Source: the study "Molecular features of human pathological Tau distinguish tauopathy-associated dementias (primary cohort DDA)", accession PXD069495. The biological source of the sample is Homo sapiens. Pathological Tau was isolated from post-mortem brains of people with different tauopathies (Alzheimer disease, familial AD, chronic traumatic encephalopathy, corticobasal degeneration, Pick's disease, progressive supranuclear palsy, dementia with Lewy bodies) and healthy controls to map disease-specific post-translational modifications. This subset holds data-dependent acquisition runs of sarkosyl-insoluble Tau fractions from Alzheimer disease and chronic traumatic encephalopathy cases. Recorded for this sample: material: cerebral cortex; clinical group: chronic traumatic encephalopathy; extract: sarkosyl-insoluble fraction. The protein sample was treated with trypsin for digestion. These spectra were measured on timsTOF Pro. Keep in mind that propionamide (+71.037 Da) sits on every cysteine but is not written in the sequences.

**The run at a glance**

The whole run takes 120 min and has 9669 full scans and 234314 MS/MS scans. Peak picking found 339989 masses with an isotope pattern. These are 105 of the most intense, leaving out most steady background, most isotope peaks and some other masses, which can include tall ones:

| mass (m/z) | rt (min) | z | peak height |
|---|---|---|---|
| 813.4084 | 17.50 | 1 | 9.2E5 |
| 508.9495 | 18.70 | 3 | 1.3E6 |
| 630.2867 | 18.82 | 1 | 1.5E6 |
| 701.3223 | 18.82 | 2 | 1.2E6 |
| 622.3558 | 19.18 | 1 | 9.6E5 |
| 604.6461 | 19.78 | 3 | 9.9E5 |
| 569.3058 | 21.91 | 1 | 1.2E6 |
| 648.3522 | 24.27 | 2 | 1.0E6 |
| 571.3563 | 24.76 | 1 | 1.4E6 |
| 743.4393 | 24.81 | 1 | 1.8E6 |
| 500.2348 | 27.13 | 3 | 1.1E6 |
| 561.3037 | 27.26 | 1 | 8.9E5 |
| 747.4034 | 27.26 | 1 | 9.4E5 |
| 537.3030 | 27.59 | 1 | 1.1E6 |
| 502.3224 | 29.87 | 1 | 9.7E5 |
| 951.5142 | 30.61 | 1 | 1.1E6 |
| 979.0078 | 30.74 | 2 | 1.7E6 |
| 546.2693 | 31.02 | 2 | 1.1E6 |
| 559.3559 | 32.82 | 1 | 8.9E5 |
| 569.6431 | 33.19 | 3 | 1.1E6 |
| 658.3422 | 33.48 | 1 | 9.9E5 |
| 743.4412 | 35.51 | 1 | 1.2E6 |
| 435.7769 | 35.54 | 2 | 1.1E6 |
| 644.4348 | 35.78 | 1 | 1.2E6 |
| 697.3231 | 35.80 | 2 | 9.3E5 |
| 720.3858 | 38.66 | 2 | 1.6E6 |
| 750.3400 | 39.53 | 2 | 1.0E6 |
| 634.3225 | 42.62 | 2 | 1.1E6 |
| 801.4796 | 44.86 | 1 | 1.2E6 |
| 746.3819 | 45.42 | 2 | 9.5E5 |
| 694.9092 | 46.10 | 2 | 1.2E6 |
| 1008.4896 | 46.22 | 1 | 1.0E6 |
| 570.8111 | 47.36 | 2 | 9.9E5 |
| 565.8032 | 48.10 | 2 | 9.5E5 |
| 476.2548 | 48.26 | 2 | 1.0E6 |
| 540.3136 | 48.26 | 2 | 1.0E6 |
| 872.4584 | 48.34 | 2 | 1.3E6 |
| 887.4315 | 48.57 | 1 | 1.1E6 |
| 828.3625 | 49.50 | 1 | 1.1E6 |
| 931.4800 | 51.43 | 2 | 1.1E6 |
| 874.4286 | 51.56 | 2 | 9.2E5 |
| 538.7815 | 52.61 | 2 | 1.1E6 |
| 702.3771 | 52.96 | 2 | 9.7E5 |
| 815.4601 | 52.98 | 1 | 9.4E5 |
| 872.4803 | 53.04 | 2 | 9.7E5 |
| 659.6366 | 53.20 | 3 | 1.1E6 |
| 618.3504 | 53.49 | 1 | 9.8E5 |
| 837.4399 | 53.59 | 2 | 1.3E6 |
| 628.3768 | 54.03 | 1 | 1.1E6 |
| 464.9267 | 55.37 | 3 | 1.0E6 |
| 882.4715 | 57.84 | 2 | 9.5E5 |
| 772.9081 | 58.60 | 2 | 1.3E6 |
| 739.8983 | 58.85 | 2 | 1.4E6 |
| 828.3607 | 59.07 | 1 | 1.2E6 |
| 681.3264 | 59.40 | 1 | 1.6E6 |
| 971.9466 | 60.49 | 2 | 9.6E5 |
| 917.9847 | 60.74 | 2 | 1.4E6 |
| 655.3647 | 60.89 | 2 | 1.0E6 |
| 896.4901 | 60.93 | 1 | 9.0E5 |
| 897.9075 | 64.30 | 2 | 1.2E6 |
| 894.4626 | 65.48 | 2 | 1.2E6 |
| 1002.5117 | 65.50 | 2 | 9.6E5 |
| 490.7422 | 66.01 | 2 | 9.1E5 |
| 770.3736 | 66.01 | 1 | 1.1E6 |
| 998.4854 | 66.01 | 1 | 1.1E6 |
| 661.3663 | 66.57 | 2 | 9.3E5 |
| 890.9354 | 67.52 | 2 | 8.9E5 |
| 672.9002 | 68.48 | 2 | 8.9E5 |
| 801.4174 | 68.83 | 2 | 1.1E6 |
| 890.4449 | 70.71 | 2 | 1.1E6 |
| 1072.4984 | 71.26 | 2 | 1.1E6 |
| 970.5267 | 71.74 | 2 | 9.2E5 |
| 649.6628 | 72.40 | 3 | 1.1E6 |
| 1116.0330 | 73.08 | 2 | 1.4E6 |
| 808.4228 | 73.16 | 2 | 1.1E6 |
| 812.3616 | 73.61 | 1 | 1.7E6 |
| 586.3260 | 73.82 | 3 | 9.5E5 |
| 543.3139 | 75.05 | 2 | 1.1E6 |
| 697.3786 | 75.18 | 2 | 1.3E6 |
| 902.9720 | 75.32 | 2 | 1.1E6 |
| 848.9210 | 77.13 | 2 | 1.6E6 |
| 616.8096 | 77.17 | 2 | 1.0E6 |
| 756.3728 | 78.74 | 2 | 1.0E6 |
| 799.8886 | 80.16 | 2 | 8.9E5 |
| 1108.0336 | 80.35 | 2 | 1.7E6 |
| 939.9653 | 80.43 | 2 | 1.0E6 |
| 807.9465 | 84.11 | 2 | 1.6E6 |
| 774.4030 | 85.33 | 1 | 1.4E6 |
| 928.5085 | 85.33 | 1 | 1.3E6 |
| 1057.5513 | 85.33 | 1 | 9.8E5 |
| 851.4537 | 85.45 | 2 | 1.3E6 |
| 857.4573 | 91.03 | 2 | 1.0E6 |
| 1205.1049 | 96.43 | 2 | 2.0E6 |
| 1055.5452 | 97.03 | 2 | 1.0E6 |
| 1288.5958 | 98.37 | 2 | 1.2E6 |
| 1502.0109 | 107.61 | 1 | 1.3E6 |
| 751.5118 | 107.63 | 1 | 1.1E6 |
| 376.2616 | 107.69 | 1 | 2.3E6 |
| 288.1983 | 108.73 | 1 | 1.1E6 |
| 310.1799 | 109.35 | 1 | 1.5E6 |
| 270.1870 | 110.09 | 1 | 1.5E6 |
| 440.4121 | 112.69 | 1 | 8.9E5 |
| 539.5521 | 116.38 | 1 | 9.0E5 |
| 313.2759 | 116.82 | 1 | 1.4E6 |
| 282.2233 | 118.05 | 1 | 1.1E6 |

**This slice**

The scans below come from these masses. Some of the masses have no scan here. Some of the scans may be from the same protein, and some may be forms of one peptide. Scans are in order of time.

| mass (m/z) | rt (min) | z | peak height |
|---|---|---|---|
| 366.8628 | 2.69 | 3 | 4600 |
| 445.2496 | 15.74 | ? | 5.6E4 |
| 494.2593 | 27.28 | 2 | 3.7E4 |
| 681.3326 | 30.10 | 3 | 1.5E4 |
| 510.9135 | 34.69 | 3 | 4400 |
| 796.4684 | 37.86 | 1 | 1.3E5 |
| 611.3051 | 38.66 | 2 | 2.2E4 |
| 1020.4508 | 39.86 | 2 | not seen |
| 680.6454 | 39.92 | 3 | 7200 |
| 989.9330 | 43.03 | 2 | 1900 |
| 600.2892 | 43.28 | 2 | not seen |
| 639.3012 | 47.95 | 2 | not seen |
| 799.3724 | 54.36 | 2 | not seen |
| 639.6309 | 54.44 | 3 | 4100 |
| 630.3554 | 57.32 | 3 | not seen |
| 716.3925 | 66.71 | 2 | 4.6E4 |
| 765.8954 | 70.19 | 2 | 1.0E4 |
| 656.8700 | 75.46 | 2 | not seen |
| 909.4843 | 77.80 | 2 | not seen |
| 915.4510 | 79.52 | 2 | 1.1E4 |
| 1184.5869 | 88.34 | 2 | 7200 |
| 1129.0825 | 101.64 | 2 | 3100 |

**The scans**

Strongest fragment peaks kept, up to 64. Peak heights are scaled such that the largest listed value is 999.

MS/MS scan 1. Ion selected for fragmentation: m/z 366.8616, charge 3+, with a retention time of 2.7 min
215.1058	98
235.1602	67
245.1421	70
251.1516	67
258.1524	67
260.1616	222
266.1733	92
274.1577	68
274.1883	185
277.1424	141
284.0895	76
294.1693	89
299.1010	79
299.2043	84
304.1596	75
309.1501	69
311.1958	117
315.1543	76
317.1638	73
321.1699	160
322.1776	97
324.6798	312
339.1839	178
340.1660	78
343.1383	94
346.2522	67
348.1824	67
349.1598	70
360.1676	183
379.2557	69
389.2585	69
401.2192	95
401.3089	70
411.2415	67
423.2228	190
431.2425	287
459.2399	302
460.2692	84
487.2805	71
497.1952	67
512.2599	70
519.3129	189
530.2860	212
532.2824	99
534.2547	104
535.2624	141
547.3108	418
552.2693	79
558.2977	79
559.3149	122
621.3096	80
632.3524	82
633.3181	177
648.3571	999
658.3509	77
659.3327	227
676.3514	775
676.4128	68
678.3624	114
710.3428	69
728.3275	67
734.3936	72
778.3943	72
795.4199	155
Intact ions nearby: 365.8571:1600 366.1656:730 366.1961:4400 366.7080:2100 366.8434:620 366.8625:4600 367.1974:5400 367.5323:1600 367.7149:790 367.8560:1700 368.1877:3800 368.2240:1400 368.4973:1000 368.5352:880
What each peak is: no ion series assigned
Best hit: unidentified

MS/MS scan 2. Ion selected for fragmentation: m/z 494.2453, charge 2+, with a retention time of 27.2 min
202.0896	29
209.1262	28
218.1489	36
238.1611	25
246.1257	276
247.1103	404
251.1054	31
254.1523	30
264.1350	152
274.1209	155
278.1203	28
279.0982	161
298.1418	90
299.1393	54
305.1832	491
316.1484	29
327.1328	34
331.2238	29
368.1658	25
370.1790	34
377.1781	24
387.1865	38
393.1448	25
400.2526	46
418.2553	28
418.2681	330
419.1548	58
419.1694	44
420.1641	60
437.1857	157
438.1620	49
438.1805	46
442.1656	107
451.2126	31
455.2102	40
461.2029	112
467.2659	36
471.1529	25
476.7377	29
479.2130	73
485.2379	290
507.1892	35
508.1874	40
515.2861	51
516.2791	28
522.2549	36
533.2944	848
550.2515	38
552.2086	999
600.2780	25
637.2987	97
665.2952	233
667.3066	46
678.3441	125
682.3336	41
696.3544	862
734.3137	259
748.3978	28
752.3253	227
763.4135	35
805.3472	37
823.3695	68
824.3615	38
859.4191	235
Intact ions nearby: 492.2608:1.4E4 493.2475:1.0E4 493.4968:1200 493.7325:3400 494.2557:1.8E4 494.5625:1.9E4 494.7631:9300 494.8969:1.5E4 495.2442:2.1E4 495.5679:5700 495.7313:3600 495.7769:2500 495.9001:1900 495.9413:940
What each peak is: 552.21 -> b4-H2O, 696.35 -> y6, 533.29 -> y5, 305.18 -> y3, 418.27 -> y4, 485.24 -> precursor-H2O++, 859.42 -> y7, 665.30 -> b5-H2O, 752.33 -> b6-H2O, 279.10 -> YD internal, 437.19 -> b3-H2O, 274.12 -> b2-H2O, 264.14 -> a2, 678.34 -> y6-H2O, 298.14 -> DIS-H2O internal, 479.21 -> YDIS internal, 823.37 -> b7-H2O, 299.14 -> YY-CO internal, 515.29 -> y5-H2O, 438.16 -> b3-NH3, 400.25 -> y4-H2O, 387.19 -> DISA internal, 824.36 -> b7-NH3, 218.15 -> y2, 327.13 -> YY internal, 251.11 -> YD-CO internal, 316.15 -> DIS internal
Best hit: QYYDISAK, 0.99
Source protein: GTP-binding nuclear protein Ran (RAN, P62826)

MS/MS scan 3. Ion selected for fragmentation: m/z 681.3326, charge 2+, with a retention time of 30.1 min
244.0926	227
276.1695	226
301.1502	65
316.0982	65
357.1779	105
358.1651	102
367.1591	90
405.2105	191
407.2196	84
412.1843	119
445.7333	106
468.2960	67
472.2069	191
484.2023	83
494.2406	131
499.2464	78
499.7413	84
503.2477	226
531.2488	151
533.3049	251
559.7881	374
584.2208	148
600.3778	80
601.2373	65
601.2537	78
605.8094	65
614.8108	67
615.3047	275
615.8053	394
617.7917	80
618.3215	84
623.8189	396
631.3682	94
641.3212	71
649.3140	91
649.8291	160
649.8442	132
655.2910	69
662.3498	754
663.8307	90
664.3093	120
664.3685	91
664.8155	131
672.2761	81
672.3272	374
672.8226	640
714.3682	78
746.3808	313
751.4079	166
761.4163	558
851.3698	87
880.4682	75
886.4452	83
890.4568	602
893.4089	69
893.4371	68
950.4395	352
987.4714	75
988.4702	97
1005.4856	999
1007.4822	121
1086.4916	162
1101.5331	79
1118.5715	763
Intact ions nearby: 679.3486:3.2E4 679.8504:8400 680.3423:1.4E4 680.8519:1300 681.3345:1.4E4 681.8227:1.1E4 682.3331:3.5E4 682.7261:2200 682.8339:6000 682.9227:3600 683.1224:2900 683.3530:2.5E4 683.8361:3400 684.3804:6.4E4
What each peak is: 1005.49 -> y8, 1118.57 -> y9, 662.35 -> y5, 672.82 -> precursor-NH3++, 890.46 -> y7, 761.42 -> y6, 623.82 -> y10++, 615.81 -> y10-NH3++ 13C, 559.79 -> y9++, 672.33 -> precursor-H2O++, 615.30 -> y10-NH3++, 533.30 -> y4, 244.09 -> b2, 276.17 -> y2, 503.25 -> y8++, 405.21 -> y3, 472.21 -> b4, 1086.49 -> b9, 584.22 -> b5-NH3, 494.24 -> y8-H2O++, 445.73 -> y7++, 357.18 -> b3, 988.47 -> y8-NH3, 1101.53 -> y9-NH3, 601.25 -> b5, 987.47 -> y8-H2O, 614.81 -> y10-H2O++
Best hit: DQLDEVEKETR, 0.99
Source protein: Intersectin-1 (ITSN1, Q15811)

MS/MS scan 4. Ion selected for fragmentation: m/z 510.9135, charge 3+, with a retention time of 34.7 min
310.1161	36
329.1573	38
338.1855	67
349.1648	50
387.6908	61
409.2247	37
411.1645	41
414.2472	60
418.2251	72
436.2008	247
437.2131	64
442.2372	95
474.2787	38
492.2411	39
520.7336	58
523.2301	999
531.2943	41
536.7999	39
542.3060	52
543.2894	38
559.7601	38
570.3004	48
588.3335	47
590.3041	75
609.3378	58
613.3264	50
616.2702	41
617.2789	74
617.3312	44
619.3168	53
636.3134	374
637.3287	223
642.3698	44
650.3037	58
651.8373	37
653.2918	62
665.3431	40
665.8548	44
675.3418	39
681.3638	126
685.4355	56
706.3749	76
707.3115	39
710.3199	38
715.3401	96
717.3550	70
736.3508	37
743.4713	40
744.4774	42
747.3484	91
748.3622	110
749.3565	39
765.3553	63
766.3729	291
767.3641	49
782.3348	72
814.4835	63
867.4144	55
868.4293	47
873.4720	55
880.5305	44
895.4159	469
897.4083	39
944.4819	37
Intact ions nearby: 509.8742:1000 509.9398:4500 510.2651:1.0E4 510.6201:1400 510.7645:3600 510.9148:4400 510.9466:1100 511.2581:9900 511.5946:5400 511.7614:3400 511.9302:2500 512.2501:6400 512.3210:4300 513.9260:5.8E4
What each peak is: 523.23 -> y4, 895.42 -> b8, 636.31 -> y5, 766.37 -> b7, 436.20 -> y3, 637.33 -> b6, 748.36 -> b7-H2O, 747.35 -> y6-H2O, 437.21 -> HGLE internal, 765.36 -> y6, 609.34 -> a6, 867.41 -> a8, 619.32 -> b6-H2O, 349.16 -> y2, 411.16 -> TDHG internal, 310.12 -> DHG internal
Best hit: LTDHGLEEISSCR, 0.99
Source protein: STAM-binding protein (STAMBP, O95630)

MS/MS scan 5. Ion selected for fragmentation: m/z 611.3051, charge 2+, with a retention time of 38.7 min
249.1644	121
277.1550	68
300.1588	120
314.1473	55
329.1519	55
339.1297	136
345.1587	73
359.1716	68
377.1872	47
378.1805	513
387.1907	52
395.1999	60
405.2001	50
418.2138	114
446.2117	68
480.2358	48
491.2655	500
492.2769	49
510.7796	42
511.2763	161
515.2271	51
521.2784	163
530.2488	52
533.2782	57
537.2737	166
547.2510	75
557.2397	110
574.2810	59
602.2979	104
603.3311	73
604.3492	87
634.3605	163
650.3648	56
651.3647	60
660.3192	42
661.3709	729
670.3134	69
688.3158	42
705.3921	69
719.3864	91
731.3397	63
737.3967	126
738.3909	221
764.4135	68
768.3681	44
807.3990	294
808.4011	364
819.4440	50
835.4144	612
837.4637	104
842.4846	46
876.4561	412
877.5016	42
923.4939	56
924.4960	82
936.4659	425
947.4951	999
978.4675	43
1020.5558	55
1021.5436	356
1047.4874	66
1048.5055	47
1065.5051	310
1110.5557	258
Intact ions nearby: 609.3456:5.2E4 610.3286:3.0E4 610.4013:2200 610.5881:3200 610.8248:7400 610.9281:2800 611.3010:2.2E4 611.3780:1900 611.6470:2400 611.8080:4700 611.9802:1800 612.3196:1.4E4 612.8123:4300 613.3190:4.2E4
What each peak is: 661.37 -> y6, 835.41 -> y7, 378.18 -> y3, 491.27 -> y4, 936.47 -> y8, 1065.51 -> y9, 418.21 -> y7++, 602.30 -> precursor-H2O++, 604.35 -> y5, 345.16 -> CGI internal, 1047.49 -> y9-H2O, 731.34 -> b7, 574.28 -> y10-NH3++, 387.19 -> b4
Best hit: GVETCGILCGK, 0.99
Source protein: STAM-binding protein (STAMBP, O95630)

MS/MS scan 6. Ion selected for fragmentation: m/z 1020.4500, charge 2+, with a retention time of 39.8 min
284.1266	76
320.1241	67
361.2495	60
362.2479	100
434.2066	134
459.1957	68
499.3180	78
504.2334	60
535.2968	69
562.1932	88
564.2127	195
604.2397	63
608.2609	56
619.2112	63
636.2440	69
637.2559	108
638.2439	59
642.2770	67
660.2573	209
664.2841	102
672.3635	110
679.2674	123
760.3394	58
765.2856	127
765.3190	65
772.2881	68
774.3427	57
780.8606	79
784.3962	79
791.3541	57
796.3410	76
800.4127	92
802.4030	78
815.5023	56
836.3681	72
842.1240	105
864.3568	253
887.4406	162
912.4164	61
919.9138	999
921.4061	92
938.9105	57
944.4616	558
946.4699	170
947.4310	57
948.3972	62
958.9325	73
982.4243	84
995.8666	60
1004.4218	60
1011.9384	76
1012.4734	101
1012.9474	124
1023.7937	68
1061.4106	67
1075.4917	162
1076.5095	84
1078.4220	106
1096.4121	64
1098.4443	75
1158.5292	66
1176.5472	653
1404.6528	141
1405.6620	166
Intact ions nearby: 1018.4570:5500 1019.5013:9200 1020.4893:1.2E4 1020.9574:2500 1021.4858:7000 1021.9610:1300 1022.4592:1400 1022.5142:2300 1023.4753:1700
What each peak is: 919.91 -> y15++, 1176.55 -> y10, 944.46 -> y8, 864.36 -> b7, 564.21 -> PYCE internal, 1405.66 -> y12 13C, 887.44 -> y7, 1075.49 -> y9, 1404.65 -> y12, 765.29 -> b6, 1078.42 -> b9-H2O, 800.41 -> y6, 1011.94 -> precursor-NH3++, 636.24 -> b5, 1158.53 -> y10-H2O, 619.21 -> b5-NH3
Best hit: SNPYCEVTMGSQCHITK, 0.99
Source protein: Intersectin-1 (ITSN1, Q15811)

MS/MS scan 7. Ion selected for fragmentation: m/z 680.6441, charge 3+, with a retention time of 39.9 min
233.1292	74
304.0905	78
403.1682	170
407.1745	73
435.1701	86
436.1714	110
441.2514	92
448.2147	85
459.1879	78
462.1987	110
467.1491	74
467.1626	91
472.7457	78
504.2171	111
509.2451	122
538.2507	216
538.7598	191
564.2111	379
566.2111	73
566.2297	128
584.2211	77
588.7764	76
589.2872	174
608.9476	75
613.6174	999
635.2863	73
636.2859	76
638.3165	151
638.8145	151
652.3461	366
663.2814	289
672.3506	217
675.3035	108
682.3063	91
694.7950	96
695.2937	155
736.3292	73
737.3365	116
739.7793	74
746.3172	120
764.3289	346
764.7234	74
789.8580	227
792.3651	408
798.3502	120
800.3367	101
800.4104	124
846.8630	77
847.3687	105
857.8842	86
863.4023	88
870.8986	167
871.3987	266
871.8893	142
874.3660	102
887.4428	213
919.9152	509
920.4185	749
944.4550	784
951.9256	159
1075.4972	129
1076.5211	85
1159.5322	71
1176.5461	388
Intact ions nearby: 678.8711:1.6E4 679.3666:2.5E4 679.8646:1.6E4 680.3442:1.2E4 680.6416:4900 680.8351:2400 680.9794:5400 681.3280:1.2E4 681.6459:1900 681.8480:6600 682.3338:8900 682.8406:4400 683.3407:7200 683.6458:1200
The same neutral mass as scan 6, in a different charge state and at about the same time. Shared peaks include scan 6's y6, y7, y8, y9, y10 and y15++.
What each peak is: 613.62 -> y15+++, 944.46 -> y8, 920.42 -> y15++ 13C, 919.92 -> y15++, 1176.55 -> y10, 564.21 -> PYCE internal, 764.33 -> PYCEVT internal, 663.28 -> PYCEV internal, 871.40 -> y14++, 789.86 -> y13++, 672.35 -> y5, 538.25 -> y9++, 887.44 -> y7, 403.17 -> CEV internal, 638.81 -> y11++ 13C, 638.32 -> y11++, 1075.50 -> y9, 566.23 -> YCEV internal, 800.41 -> y6, 462.20 -> b4, 467.16 -> YCE internal, 435.17 -> PYC internal, 588.78 -> y10++, 1159.53 -> y10-NH3
Best hit: SNPYCEVTMGSQCHITK, 0.99
Source protein: Intersectin-1 (ITSN1, Q15811)

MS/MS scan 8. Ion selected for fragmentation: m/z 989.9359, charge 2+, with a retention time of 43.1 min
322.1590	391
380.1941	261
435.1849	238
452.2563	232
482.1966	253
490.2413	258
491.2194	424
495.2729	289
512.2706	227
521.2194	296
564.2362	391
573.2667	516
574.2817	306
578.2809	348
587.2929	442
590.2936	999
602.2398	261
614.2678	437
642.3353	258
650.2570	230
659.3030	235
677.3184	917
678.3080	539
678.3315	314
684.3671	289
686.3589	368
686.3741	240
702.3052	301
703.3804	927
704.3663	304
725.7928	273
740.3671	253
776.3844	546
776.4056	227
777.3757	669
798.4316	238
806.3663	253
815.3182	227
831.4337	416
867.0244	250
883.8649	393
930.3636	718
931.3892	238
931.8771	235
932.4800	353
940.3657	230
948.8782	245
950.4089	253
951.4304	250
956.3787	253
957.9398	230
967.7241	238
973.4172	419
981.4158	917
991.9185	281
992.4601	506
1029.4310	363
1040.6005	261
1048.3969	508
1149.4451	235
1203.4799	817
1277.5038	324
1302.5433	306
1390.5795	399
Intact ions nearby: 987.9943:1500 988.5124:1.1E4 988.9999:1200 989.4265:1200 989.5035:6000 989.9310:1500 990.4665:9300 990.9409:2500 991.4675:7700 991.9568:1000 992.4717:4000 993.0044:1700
What each peak is: 677.32 -> b6, 981.42 -> precursor-NH3++, 1203.48 -> y9, 930.36 -> y7, 776.38 -> b7, 614.27 -> y4, 883.86 -> y14++, 322.16 -> y2, 1029.43 -> y8, 1302.54 -> y10, 602.24 -> y9++, 931.39 -> y15-H2O++, 659.30 -> b6-H2O, 931.88 -> y15-NH3++, 957.94 -> precursor-CH4SO++, 512.27 -> b5-H2O
Best hit: VLESTM[Oxidation]VCVDNSEYM[Oxidation]R, 0.90
Source protein: 26S proteasome non-ATPase regulatory subunit 4 (PSMD4, P55036)

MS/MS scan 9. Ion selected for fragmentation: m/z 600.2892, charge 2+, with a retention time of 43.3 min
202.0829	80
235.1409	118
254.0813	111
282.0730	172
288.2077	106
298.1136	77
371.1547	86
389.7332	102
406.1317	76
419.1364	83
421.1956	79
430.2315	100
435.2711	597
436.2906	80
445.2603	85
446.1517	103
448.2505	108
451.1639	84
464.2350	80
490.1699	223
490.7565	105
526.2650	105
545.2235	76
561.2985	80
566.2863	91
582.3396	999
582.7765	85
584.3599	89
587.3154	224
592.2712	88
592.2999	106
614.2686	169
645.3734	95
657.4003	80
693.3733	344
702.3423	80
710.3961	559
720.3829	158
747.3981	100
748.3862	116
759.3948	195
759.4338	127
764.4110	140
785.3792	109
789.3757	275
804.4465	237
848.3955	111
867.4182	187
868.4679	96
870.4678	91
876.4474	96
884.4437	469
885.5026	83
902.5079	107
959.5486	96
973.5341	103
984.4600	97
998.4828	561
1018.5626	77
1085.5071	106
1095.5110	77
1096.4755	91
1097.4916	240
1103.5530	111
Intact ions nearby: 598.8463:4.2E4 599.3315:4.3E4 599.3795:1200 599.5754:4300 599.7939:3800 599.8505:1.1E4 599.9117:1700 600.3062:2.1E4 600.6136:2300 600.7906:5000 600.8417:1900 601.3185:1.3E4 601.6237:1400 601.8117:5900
What each peak is: 582.34 -> y4, 435.27 -> y3, 998.48 -> y7, 710.40 -> y5, 884.44 -> y6, 693.37 -> y5-NH3, 490.17 -> b4, 867.42 -> y6-NH3, 288.21 -> y2, 1085.51 -> y8, 202.08 -> b2, 298.11 -> b3-H2O
Best hit: NSNCQFFIR, 0.99
Source protein: Intersectin-1 (ITSN1, Q15811)

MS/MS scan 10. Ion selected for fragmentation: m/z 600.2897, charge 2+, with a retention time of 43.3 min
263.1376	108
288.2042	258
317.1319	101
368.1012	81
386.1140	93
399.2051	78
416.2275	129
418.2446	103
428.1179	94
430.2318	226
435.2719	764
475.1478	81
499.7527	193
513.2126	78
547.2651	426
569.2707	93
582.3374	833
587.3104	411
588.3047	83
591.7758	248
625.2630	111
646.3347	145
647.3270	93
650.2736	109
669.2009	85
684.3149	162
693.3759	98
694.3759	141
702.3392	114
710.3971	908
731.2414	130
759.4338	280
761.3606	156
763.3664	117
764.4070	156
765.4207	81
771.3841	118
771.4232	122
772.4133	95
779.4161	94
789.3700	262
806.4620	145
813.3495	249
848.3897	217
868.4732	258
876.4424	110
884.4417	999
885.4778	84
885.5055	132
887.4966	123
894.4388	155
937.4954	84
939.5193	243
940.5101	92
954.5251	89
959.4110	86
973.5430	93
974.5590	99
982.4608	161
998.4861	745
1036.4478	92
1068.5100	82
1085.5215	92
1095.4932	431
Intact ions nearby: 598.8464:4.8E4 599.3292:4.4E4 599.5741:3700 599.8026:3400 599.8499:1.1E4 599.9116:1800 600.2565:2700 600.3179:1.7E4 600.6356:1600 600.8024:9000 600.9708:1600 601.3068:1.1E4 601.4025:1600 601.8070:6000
Same precursor as scan 9 and at about the same time. Shared peaks include that scan's y2, y3, y4, y5, y6, y7 and y8.
What each peak is: 884.44 -> y6, 710.40 -> y5, 582.34 -> y4, 435.27 -> y3, 998.49 -> y7, 288.20 -> y2, 591.78 -> precursor-NH3++, 499.75 -> y7++, 418.24 -> y3-NH3, 693.38 -> y5-NH3, 1085.52 -> y8, 1068.51 -> y8-NH3
Best hit: NSNCQFFIR, 0.99
Source protein: Intersectin-1 (ITSN1, Q15811)

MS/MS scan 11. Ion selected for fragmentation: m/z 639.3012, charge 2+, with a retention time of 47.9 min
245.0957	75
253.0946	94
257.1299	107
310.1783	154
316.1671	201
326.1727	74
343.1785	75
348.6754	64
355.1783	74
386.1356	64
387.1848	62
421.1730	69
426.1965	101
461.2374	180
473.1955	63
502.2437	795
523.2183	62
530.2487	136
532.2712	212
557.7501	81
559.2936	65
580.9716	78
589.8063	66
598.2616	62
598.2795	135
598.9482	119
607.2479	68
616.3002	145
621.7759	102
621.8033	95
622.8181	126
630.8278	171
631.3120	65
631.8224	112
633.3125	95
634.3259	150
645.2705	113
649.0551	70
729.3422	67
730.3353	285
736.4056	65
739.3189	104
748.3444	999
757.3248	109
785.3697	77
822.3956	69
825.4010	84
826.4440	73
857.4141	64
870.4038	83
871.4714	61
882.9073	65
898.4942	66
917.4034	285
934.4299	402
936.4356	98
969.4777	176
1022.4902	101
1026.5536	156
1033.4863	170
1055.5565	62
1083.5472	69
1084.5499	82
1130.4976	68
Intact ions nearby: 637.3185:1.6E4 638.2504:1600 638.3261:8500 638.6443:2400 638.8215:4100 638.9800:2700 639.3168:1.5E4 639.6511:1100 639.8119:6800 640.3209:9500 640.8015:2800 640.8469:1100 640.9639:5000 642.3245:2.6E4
What each peak is: 748.34 -> y7, 502.24 -> a4, 934.43 -> y8, 730.34 -> y7-H2O, 917.40 -> y8-NH3, 532.27 -> y5, 316.17 -> a3, 461.24 -> y4, 1033.49 -> y9, 616.30 -> y6-NH3, 530.25 -> b4, 645.27 -> b5, 633.31 -> y6, 245.10 -> b2, 1130.50 -> y10, 387.18 -> y3-NH3
Best hit: FN[Ammonia-loss]VWDTAGQEK, 0.75
Source protein: GTP-binding nuclear protein Ran (RAN, P62826), if the peptide is right

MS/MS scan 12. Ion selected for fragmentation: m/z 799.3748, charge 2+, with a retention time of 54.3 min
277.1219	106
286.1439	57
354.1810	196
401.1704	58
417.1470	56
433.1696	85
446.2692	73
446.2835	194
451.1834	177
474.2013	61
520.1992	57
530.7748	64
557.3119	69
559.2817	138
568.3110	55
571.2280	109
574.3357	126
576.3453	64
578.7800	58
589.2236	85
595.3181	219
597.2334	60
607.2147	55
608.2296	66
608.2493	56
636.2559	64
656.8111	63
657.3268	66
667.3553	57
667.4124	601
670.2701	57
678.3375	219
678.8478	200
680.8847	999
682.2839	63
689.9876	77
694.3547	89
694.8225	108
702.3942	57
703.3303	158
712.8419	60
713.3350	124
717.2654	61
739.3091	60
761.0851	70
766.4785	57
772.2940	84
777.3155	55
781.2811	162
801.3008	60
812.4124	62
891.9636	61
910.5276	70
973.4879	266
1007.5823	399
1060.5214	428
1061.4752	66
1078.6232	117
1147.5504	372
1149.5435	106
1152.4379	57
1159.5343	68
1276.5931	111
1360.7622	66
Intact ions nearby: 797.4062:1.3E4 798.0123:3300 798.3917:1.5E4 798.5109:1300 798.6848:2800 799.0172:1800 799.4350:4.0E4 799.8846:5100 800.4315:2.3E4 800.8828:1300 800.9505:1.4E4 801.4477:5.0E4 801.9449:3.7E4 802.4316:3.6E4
What each peak is: 1060.52 -> y8, 1147.55 -> y9, 973.49 -> y7, 451.18 -> b4, 781.28 -> b7-H2O, 703.33 -> y11-H2O++, 574.34 -> y4, 1276.59 -> y10, 433.17 -> b4-H2O, 446.27 -> y3, 557.31 -> y4-NH3, 530.77 -> y8++, 520.20 -> b5-H2O, 702.39 -> y5
Best hit: SSFESSCPQQWIK, 0.99
Source protein: Cytochrome c oxidase assembly factor 6 homolog (COA6, Q5JTJ3)

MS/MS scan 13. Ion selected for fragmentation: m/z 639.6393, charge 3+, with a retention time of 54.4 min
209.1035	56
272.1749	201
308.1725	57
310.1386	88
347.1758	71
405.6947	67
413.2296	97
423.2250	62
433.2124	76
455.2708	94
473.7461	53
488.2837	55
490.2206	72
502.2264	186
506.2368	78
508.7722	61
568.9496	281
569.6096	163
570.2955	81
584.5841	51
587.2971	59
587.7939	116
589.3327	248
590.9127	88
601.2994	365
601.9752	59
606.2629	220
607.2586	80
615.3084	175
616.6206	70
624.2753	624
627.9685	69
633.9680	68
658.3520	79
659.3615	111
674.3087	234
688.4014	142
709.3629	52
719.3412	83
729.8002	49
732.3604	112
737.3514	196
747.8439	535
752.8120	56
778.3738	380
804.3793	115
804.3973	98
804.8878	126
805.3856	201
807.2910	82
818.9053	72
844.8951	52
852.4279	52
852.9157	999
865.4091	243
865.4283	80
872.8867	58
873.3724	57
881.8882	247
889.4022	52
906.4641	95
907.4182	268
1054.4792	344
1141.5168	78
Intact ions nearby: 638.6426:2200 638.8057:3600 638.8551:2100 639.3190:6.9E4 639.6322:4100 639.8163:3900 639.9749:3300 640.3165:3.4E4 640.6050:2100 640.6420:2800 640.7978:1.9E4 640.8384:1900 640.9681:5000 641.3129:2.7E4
What each peak is: 852.92 -> y14++, 747.84 -> y12++, 601.30 -> y15+++, 568.95 -> y14+++, 589.33 -> y5, 674.31 -> y11++, 606.26 -> b10-H2O++, 805.39 -> b14-H2O++, 688.40 -> y6, 804.89 -> y13++ 13C, 804.38 -> y13++, 413.23 -> y7++, 310.14 -> b3, 570.30 -> b5, 633.97 -> precursor-NH3+++, 423.23 -> b4, 587.30 -> y10++, 488.28 -> y4
Best hit: DPPLFCSCSHVTVVDR, 0.99
Source protein: STAM-binding protein (STAMBP, O95630)

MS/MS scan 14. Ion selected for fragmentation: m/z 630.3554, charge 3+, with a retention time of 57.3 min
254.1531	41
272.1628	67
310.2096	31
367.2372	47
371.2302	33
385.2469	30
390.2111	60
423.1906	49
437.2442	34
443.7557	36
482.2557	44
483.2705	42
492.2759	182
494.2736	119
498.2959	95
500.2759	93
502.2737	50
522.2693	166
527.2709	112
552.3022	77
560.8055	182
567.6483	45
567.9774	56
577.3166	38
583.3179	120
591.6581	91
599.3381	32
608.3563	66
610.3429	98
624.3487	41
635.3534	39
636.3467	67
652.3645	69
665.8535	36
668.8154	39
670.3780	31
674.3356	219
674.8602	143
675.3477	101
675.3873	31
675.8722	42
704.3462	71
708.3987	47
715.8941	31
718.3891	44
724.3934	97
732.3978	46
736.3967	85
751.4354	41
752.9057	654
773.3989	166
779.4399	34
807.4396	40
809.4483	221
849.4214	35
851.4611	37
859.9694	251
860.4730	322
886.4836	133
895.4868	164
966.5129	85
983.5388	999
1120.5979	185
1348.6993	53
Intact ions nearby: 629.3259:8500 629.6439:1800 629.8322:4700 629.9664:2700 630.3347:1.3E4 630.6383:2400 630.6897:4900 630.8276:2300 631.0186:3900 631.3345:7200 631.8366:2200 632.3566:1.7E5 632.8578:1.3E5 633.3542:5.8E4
What each peak is: 983.54 -> y8, 752.91 -> y13++, 860.47 -> y15++ 13C, 859.97 -> y15++, 809.45 -> y14++, 674.34 -> y5, 1120.60 -> y9, 560.81 -> y9++, 492.28 -> y8++, 773.40 -> y6, 895.49 -> y16++, 674.86 -> y11++, 886.48 -> y7, 527.27 -> y4, 610.34 -> y10++, 724.39 -> y12++, 966.51 -> y8-NH3, 652.36 -> b7-H2O, 272.16 -> b3, 608.36 -> b12++, 390.21 -> y3, 1348.70 -> y11, 502.27 -> b10++, 367.24 -> b4-H2O, 483.27 -> y8-H2O++, 624.35 -> precursor-H2O+++, 751.44 -> b8-H2O, 254.15 -> b3-H2O, 851.46 -> y15-NH3++, 443.76 -> y7++, 665.85 -> y11-H2O++, 371.23 -> TLGV internal, 670.38 -> b7, 715.89 -> y12-NH3++, 385.25 -> b4
Best hit: VATLGVEVHPLVFHTNR, 0.99
Source protein: GTP-binding nuclear protein Ran (RAN, P62826)

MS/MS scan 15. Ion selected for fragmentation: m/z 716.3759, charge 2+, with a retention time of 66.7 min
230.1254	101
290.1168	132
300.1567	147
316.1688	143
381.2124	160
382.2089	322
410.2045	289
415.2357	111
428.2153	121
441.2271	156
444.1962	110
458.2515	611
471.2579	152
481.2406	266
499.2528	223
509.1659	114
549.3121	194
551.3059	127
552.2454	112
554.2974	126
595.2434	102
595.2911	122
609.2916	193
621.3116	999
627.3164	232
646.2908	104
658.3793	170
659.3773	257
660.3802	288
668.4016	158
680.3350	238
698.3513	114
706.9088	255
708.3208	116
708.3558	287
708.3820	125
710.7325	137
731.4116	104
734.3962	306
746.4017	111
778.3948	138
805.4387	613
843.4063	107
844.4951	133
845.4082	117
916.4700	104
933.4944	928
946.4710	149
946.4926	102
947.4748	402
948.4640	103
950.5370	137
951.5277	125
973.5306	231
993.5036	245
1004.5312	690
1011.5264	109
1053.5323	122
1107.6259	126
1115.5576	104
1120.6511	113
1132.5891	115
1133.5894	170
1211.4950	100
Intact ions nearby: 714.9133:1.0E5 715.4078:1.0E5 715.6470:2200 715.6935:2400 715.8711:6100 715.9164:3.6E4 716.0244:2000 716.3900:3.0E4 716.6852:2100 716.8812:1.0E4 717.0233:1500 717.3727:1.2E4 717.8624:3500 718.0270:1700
What each peak is: 621.31 -> y4, 933.49 -> y7, 1004.53 -> y8, 805.44 -> y6, 458.25 -> y3, 734.40 -> y5, 410.20 -> b4-H2O, 481.24 -> b5-H2O, 680.34 -> b7-H2O, 627.32 -> b6, 499.25 -> b5, 609.29 -> b6-H2O, 441.23 -> y3-NH3, 471.26 -> a5, 300.16 -> b3, 1053.53 -> b10-H2O, 428.22 -> b4, 1132.59 -> y9, 698.35 -> b7, 916.47 -> y7-NH3, 1115.56 -> y9-NH3
Best hit: EGLQAQALYPWR, 0.99
Source protein: Intersectin-1 (ITSN1, Q15811)

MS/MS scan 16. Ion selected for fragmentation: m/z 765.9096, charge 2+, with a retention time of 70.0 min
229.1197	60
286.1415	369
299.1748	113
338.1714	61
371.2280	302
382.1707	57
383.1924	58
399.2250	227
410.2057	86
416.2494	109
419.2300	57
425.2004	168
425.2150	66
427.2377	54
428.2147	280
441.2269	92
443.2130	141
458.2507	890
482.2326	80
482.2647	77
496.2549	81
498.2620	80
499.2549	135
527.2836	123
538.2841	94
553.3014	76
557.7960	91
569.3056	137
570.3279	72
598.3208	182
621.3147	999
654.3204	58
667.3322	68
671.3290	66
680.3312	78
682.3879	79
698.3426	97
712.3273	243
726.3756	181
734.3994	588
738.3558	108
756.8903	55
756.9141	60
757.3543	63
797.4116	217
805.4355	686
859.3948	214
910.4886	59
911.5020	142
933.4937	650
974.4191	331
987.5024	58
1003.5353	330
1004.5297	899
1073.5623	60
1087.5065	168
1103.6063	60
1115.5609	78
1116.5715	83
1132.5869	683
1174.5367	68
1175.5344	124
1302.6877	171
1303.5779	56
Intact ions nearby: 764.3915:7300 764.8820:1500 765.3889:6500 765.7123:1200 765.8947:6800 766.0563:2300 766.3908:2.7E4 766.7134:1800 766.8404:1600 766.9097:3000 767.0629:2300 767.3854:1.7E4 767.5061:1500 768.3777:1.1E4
Compared with scan 15, this peptide measures about 99.07 Da heavier. The peaks in common include that scan's y3, y4, y5, y6, y7, y8 and y9. Shifted by that mass: that scan's b3 to 399.23 (b4 here), b4 to 527.28 (b5 here), b5 to 598.32 (b6 here), b6 to 726.38 (b7 here), b7 to 797.41 (b8 here).
What each peak is: 621.31 -> y4, 1004.53 -> y8, 458.25 -> y3, 805.44 -> y6, 1132.59 -> y9, 933.49 -> y7, 734.40 -> y5, 286.14 -> b3, 371.23 -> a4, 428.21 -> EGLQ internal, 399.23 -> b4, 797.41 -> b8, 598.32 -> b6, 726.38 -> b7, 1302.69 -> y11, 527.28 -> b5, 441.23 -> y3-NH3, 1116.57 -> y9-NH3 13C, 1115.56 -> y9-NH3, 570.33 -> a6, 1073.56 -> b10, 229.12 -> b2, 910.49 -> b9, 987.50 -> y8-NH3, 756.89 -> precursor-H2O++
Best hit: VEGLQAQALYPWR, 0.99
Source protein: Intersectin-1 (ITSN1, Q15811)

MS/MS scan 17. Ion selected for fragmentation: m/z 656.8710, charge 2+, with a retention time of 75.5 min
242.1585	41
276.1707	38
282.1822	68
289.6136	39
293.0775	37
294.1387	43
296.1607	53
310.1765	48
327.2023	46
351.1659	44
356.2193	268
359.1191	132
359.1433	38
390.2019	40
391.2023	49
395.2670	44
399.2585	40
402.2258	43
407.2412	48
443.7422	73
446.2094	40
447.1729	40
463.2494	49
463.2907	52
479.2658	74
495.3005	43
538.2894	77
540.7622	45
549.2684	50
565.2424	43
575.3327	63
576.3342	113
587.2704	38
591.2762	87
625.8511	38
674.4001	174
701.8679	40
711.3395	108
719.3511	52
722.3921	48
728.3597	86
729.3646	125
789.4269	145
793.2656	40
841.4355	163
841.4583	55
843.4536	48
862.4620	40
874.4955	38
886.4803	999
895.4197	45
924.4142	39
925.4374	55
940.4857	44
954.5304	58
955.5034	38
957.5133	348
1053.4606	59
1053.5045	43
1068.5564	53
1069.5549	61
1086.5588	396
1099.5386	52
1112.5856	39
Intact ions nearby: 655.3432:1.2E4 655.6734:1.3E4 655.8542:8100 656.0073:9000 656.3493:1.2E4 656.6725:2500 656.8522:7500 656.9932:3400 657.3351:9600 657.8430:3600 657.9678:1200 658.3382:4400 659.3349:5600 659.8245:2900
What each peak is: 886.48 -> y7, 1086.56 -> y9, 957.51 -> y8, 356.22 -> b3, 674.40 -> y5, 789.43 -> y6, 479.27 -> y8++, 443.74 -> y7++, 575.33 -> y4, 1069.55 -> y9-H2O 13C, 1068.56 -> y9-H2O, 940.49 -> y8-NH3
Best hit: LLEAPDVLCLR, 0.99
Source protein: Ribosomal protein S6 kinase delta-1 (RPS6KC1, Q96S38)

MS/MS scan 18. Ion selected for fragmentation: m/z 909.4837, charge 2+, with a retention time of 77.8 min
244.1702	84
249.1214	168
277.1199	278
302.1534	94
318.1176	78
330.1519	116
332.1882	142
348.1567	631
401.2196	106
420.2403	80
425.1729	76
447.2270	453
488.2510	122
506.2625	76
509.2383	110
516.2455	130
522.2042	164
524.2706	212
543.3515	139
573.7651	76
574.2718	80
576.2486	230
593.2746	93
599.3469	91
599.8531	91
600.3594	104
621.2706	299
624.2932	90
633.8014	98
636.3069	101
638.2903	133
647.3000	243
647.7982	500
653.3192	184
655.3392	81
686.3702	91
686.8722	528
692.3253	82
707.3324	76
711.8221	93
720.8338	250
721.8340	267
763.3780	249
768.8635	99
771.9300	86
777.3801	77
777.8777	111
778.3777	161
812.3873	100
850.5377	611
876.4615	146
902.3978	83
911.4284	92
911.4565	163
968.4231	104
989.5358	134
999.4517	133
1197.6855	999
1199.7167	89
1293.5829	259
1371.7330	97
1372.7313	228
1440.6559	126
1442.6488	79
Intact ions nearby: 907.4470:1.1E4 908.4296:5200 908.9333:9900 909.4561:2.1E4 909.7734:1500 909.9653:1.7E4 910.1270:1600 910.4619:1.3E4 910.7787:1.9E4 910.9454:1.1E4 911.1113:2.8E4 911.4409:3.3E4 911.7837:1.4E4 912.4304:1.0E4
What each peak is: 1197.69 -> y11, 348.16 -> b3, 850.54 -> y8, 447.23 -> b4, 621.27 -> b5, 277.12 -> b2, 249.12 -> a2, 522.20 -> CPSY internal, 543.35 -> y5, 600.36 -> y11++ 13C2, 968.42 -> b8, 1371.73 -> y12, 593.27 -> a5, 599.35 -> y11++, 599.85 -> y11++ 13C, 686.37 -> y12++, 244.17 -> y2
Best hit: EFAVCPSYPPIVTVPK, 0.90
Source protein: Myotubularin-related protein 9 (MTMR9, Q96QG7)
Apparently also in the isolation window: ELTEEKESAFEFLSSA/2 at m/z 908.93, with 524.27 -> y5, 653.32 -> y6, 1293.58 -> b11, 1440.66 -> b12

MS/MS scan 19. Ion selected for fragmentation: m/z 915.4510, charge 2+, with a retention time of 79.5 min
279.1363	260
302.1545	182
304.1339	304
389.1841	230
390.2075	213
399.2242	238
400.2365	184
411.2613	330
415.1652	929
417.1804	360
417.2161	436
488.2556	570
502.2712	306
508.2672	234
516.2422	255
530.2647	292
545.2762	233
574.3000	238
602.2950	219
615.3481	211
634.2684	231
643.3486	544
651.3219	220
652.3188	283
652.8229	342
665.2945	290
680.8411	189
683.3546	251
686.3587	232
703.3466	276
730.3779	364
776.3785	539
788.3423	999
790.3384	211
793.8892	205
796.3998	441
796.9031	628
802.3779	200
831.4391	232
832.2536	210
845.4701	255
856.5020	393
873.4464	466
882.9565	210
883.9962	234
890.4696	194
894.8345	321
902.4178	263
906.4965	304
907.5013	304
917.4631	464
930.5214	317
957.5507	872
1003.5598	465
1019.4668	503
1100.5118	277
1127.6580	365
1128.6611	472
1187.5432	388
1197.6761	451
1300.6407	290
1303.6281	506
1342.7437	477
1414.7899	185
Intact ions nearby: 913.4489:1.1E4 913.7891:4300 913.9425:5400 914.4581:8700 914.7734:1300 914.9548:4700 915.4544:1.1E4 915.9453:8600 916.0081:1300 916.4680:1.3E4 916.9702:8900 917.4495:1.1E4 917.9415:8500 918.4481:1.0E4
What each peak is: 788.34 -> y6, 643.35 -> b6, 776.38 -> b14++, 1187.54 -> y10, 730.38 -> b7, 417.18 -> b4, 502.27 -> a5, 530.26 -> b5, 1300.64 -> y11, 1100.51 -> y9, 703.35 -> b13-H2O++, 279.14 -> y2, 399.22 -> IGDI internal, 389.18 -> y3-H2O, 302.15 -> b3
Best hit: MIGDILSAQLPHM[Oxidation]QPY, 0.75; MIGDILSAQLP[Oxidation]HMQPY, 0.05
Too few site-determining ions to place the modification firmly.
Source protein: Intersectin-1 (ITSN1, Q15811), if the peptide is right

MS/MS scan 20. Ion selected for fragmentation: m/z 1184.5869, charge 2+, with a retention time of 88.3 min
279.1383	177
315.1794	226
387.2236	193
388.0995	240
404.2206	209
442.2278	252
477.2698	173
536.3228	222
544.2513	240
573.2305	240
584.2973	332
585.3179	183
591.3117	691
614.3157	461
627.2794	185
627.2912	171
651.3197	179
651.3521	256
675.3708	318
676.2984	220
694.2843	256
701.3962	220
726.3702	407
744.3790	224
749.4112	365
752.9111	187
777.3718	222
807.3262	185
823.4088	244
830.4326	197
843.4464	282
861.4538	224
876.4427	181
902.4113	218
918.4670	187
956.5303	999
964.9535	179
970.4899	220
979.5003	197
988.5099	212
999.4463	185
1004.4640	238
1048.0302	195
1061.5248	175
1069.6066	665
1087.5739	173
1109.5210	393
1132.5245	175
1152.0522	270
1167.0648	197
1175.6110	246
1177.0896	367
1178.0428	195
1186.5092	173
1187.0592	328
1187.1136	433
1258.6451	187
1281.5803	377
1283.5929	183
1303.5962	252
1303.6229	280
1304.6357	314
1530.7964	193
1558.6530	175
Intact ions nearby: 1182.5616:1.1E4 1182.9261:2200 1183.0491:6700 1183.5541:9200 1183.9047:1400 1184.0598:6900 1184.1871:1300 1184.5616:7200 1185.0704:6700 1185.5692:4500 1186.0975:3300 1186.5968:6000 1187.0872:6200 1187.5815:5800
What each peak is: 726.37 -> y13++, 1109.52 -> y9, 651.35 -> y5, 701.40 -> b7, 970.49 -> b10-H2O, 988.51 -> b10, 830.43 -> b8, 1087.57 -> b11
Best hit: FQGLGVVESAVTANNTEESLFR, 0.90
Source protein: Ribosomal protein S6 kinase delta-1 (RPS6KC1, Q96S38)

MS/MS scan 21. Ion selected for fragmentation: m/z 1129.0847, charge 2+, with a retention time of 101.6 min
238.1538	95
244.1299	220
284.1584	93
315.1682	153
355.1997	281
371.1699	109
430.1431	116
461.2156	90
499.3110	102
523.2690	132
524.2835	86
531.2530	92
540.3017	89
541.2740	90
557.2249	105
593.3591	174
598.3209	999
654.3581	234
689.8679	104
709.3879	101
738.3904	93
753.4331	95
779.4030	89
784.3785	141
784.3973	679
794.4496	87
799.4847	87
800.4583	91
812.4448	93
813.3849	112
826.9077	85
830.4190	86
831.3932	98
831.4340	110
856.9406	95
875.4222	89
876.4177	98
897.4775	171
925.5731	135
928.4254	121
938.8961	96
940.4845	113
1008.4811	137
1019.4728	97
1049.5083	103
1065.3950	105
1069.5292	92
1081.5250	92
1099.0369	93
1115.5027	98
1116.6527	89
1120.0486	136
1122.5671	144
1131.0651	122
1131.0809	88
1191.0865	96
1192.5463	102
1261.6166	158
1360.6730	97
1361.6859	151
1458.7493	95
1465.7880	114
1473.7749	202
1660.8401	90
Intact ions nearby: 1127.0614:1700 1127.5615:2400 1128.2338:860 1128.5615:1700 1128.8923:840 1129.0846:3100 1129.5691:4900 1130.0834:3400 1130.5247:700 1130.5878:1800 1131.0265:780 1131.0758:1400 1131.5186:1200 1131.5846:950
What each peak is: 598.32 -> y6, 784.40 -> y7, 355.20 -> PSVA internal, 244.13 -> y2, 1473.77 -> b13, 897.48 -> y8, 1261.62 -> b11, 315.17 -> y3, 1361.69 -> b12 13C, 371.17 -> WPS internal, 831.39 -> b7-H2O, 1360.67 -> b12, 284.16 -> PSV internal
Best hit: FTNPLFEANNLVIWPSVAPQ, 0.90
Source protein: Myotubularin-related protein 9 (MTMR9, Q96QG7)

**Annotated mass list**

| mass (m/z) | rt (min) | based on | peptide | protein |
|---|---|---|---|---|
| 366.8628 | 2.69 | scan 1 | unknown | - |
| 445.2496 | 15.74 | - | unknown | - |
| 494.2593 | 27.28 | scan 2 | QYYDISAK | RAN |
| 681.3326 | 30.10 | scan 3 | DQLDEVEKETR | ITSN1 |
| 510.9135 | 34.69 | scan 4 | LTDHGLEEISSCR | STAMBP |
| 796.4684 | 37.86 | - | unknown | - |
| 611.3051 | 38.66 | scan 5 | GVETCGILCGK | STAMBP |
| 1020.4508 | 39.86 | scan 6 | SNPYCEVTMGSQCHITK | ITSN1 |
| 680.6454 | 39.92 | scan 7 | SNPYCEVTMGSQCHITK | ITSN1 |
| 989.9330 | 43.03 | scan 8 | VLESTM[Oxidation]VCVDNSEYM[Oxidation]R | PSMD4 |
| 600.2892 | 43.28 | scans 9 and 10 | NSNCQFFIR | ITSN1 |
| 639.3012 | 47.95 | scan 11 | FN[Ammonia-loss]VWDTAGQEK (uncertain) | RAN, if the peptide is right |
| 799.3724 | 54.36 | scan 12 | SSFESSCPQQWIK | COA6 |
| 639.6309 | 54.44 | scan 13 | DPPLFCSCSHVTVVDR | STAMBP |
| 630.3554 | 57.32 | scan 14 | VATLGVEVHPLVFHTNR | RAN |
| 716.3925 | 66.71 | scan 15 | EGLQAQALYPWR | ITSN1 |
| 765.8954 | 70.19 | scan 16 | VEGLQAQALYPWR | ITSN1 |
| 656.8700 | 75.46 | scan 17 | LLEAPDVLCLR | RPS6KC1 |
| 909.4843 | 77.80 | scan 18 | EFAVCPSYPPIVTVPK | MTMR9 |
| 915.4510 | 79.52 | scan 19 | MIGDILSAQLPHM[Oxidation]QPY (uncertain) | ITSN1, if the peptide is right |
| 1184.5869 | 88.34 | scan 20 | FQGLGVVESAVTANNTEESLFR | RPS6KC1 |
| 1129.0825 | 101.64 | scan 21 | FTNPLFEANNLVIWPSVAPQ | MTMR9 |

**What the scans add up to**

- Scans 2 and 14: 2 peptides of GTP-binding nuclear protein Ran (RAN, P62826). These scans cover residues 40-56 and 145-152 of its 216 residues. Scan 11 may belong here too.
- Scans 3, 6, 7, 9, 10, 15 and 16: 5 peptides of Intersectin-1 (ITSN1, Q15811). These scans cover residues 584-594, 913-925, 1617-1633 and 1644-1652 of its 1721 residues. Scan 19 may belong here too.
- Scans 4, 5 and 13: 3 peptides of STAM-binding protein (STAMBP, O95630). These scans cover residues 278-288, 379-391 and 401-416 of its 424 residues.
- Scans 17 and 20: 2 peptides of Ribosomal protein S6 kinase delta-1 (RPS6KC1, Q96S38). These scans cover residues 725-735 and 799-820 of its 1066 residues.
- Scans 18 and 21: 2 peptides of Myotubularin-related protein 9 (MTMR9, Q96QG7). These scans cover residues 151-166 and 470-489 of its 549 residues.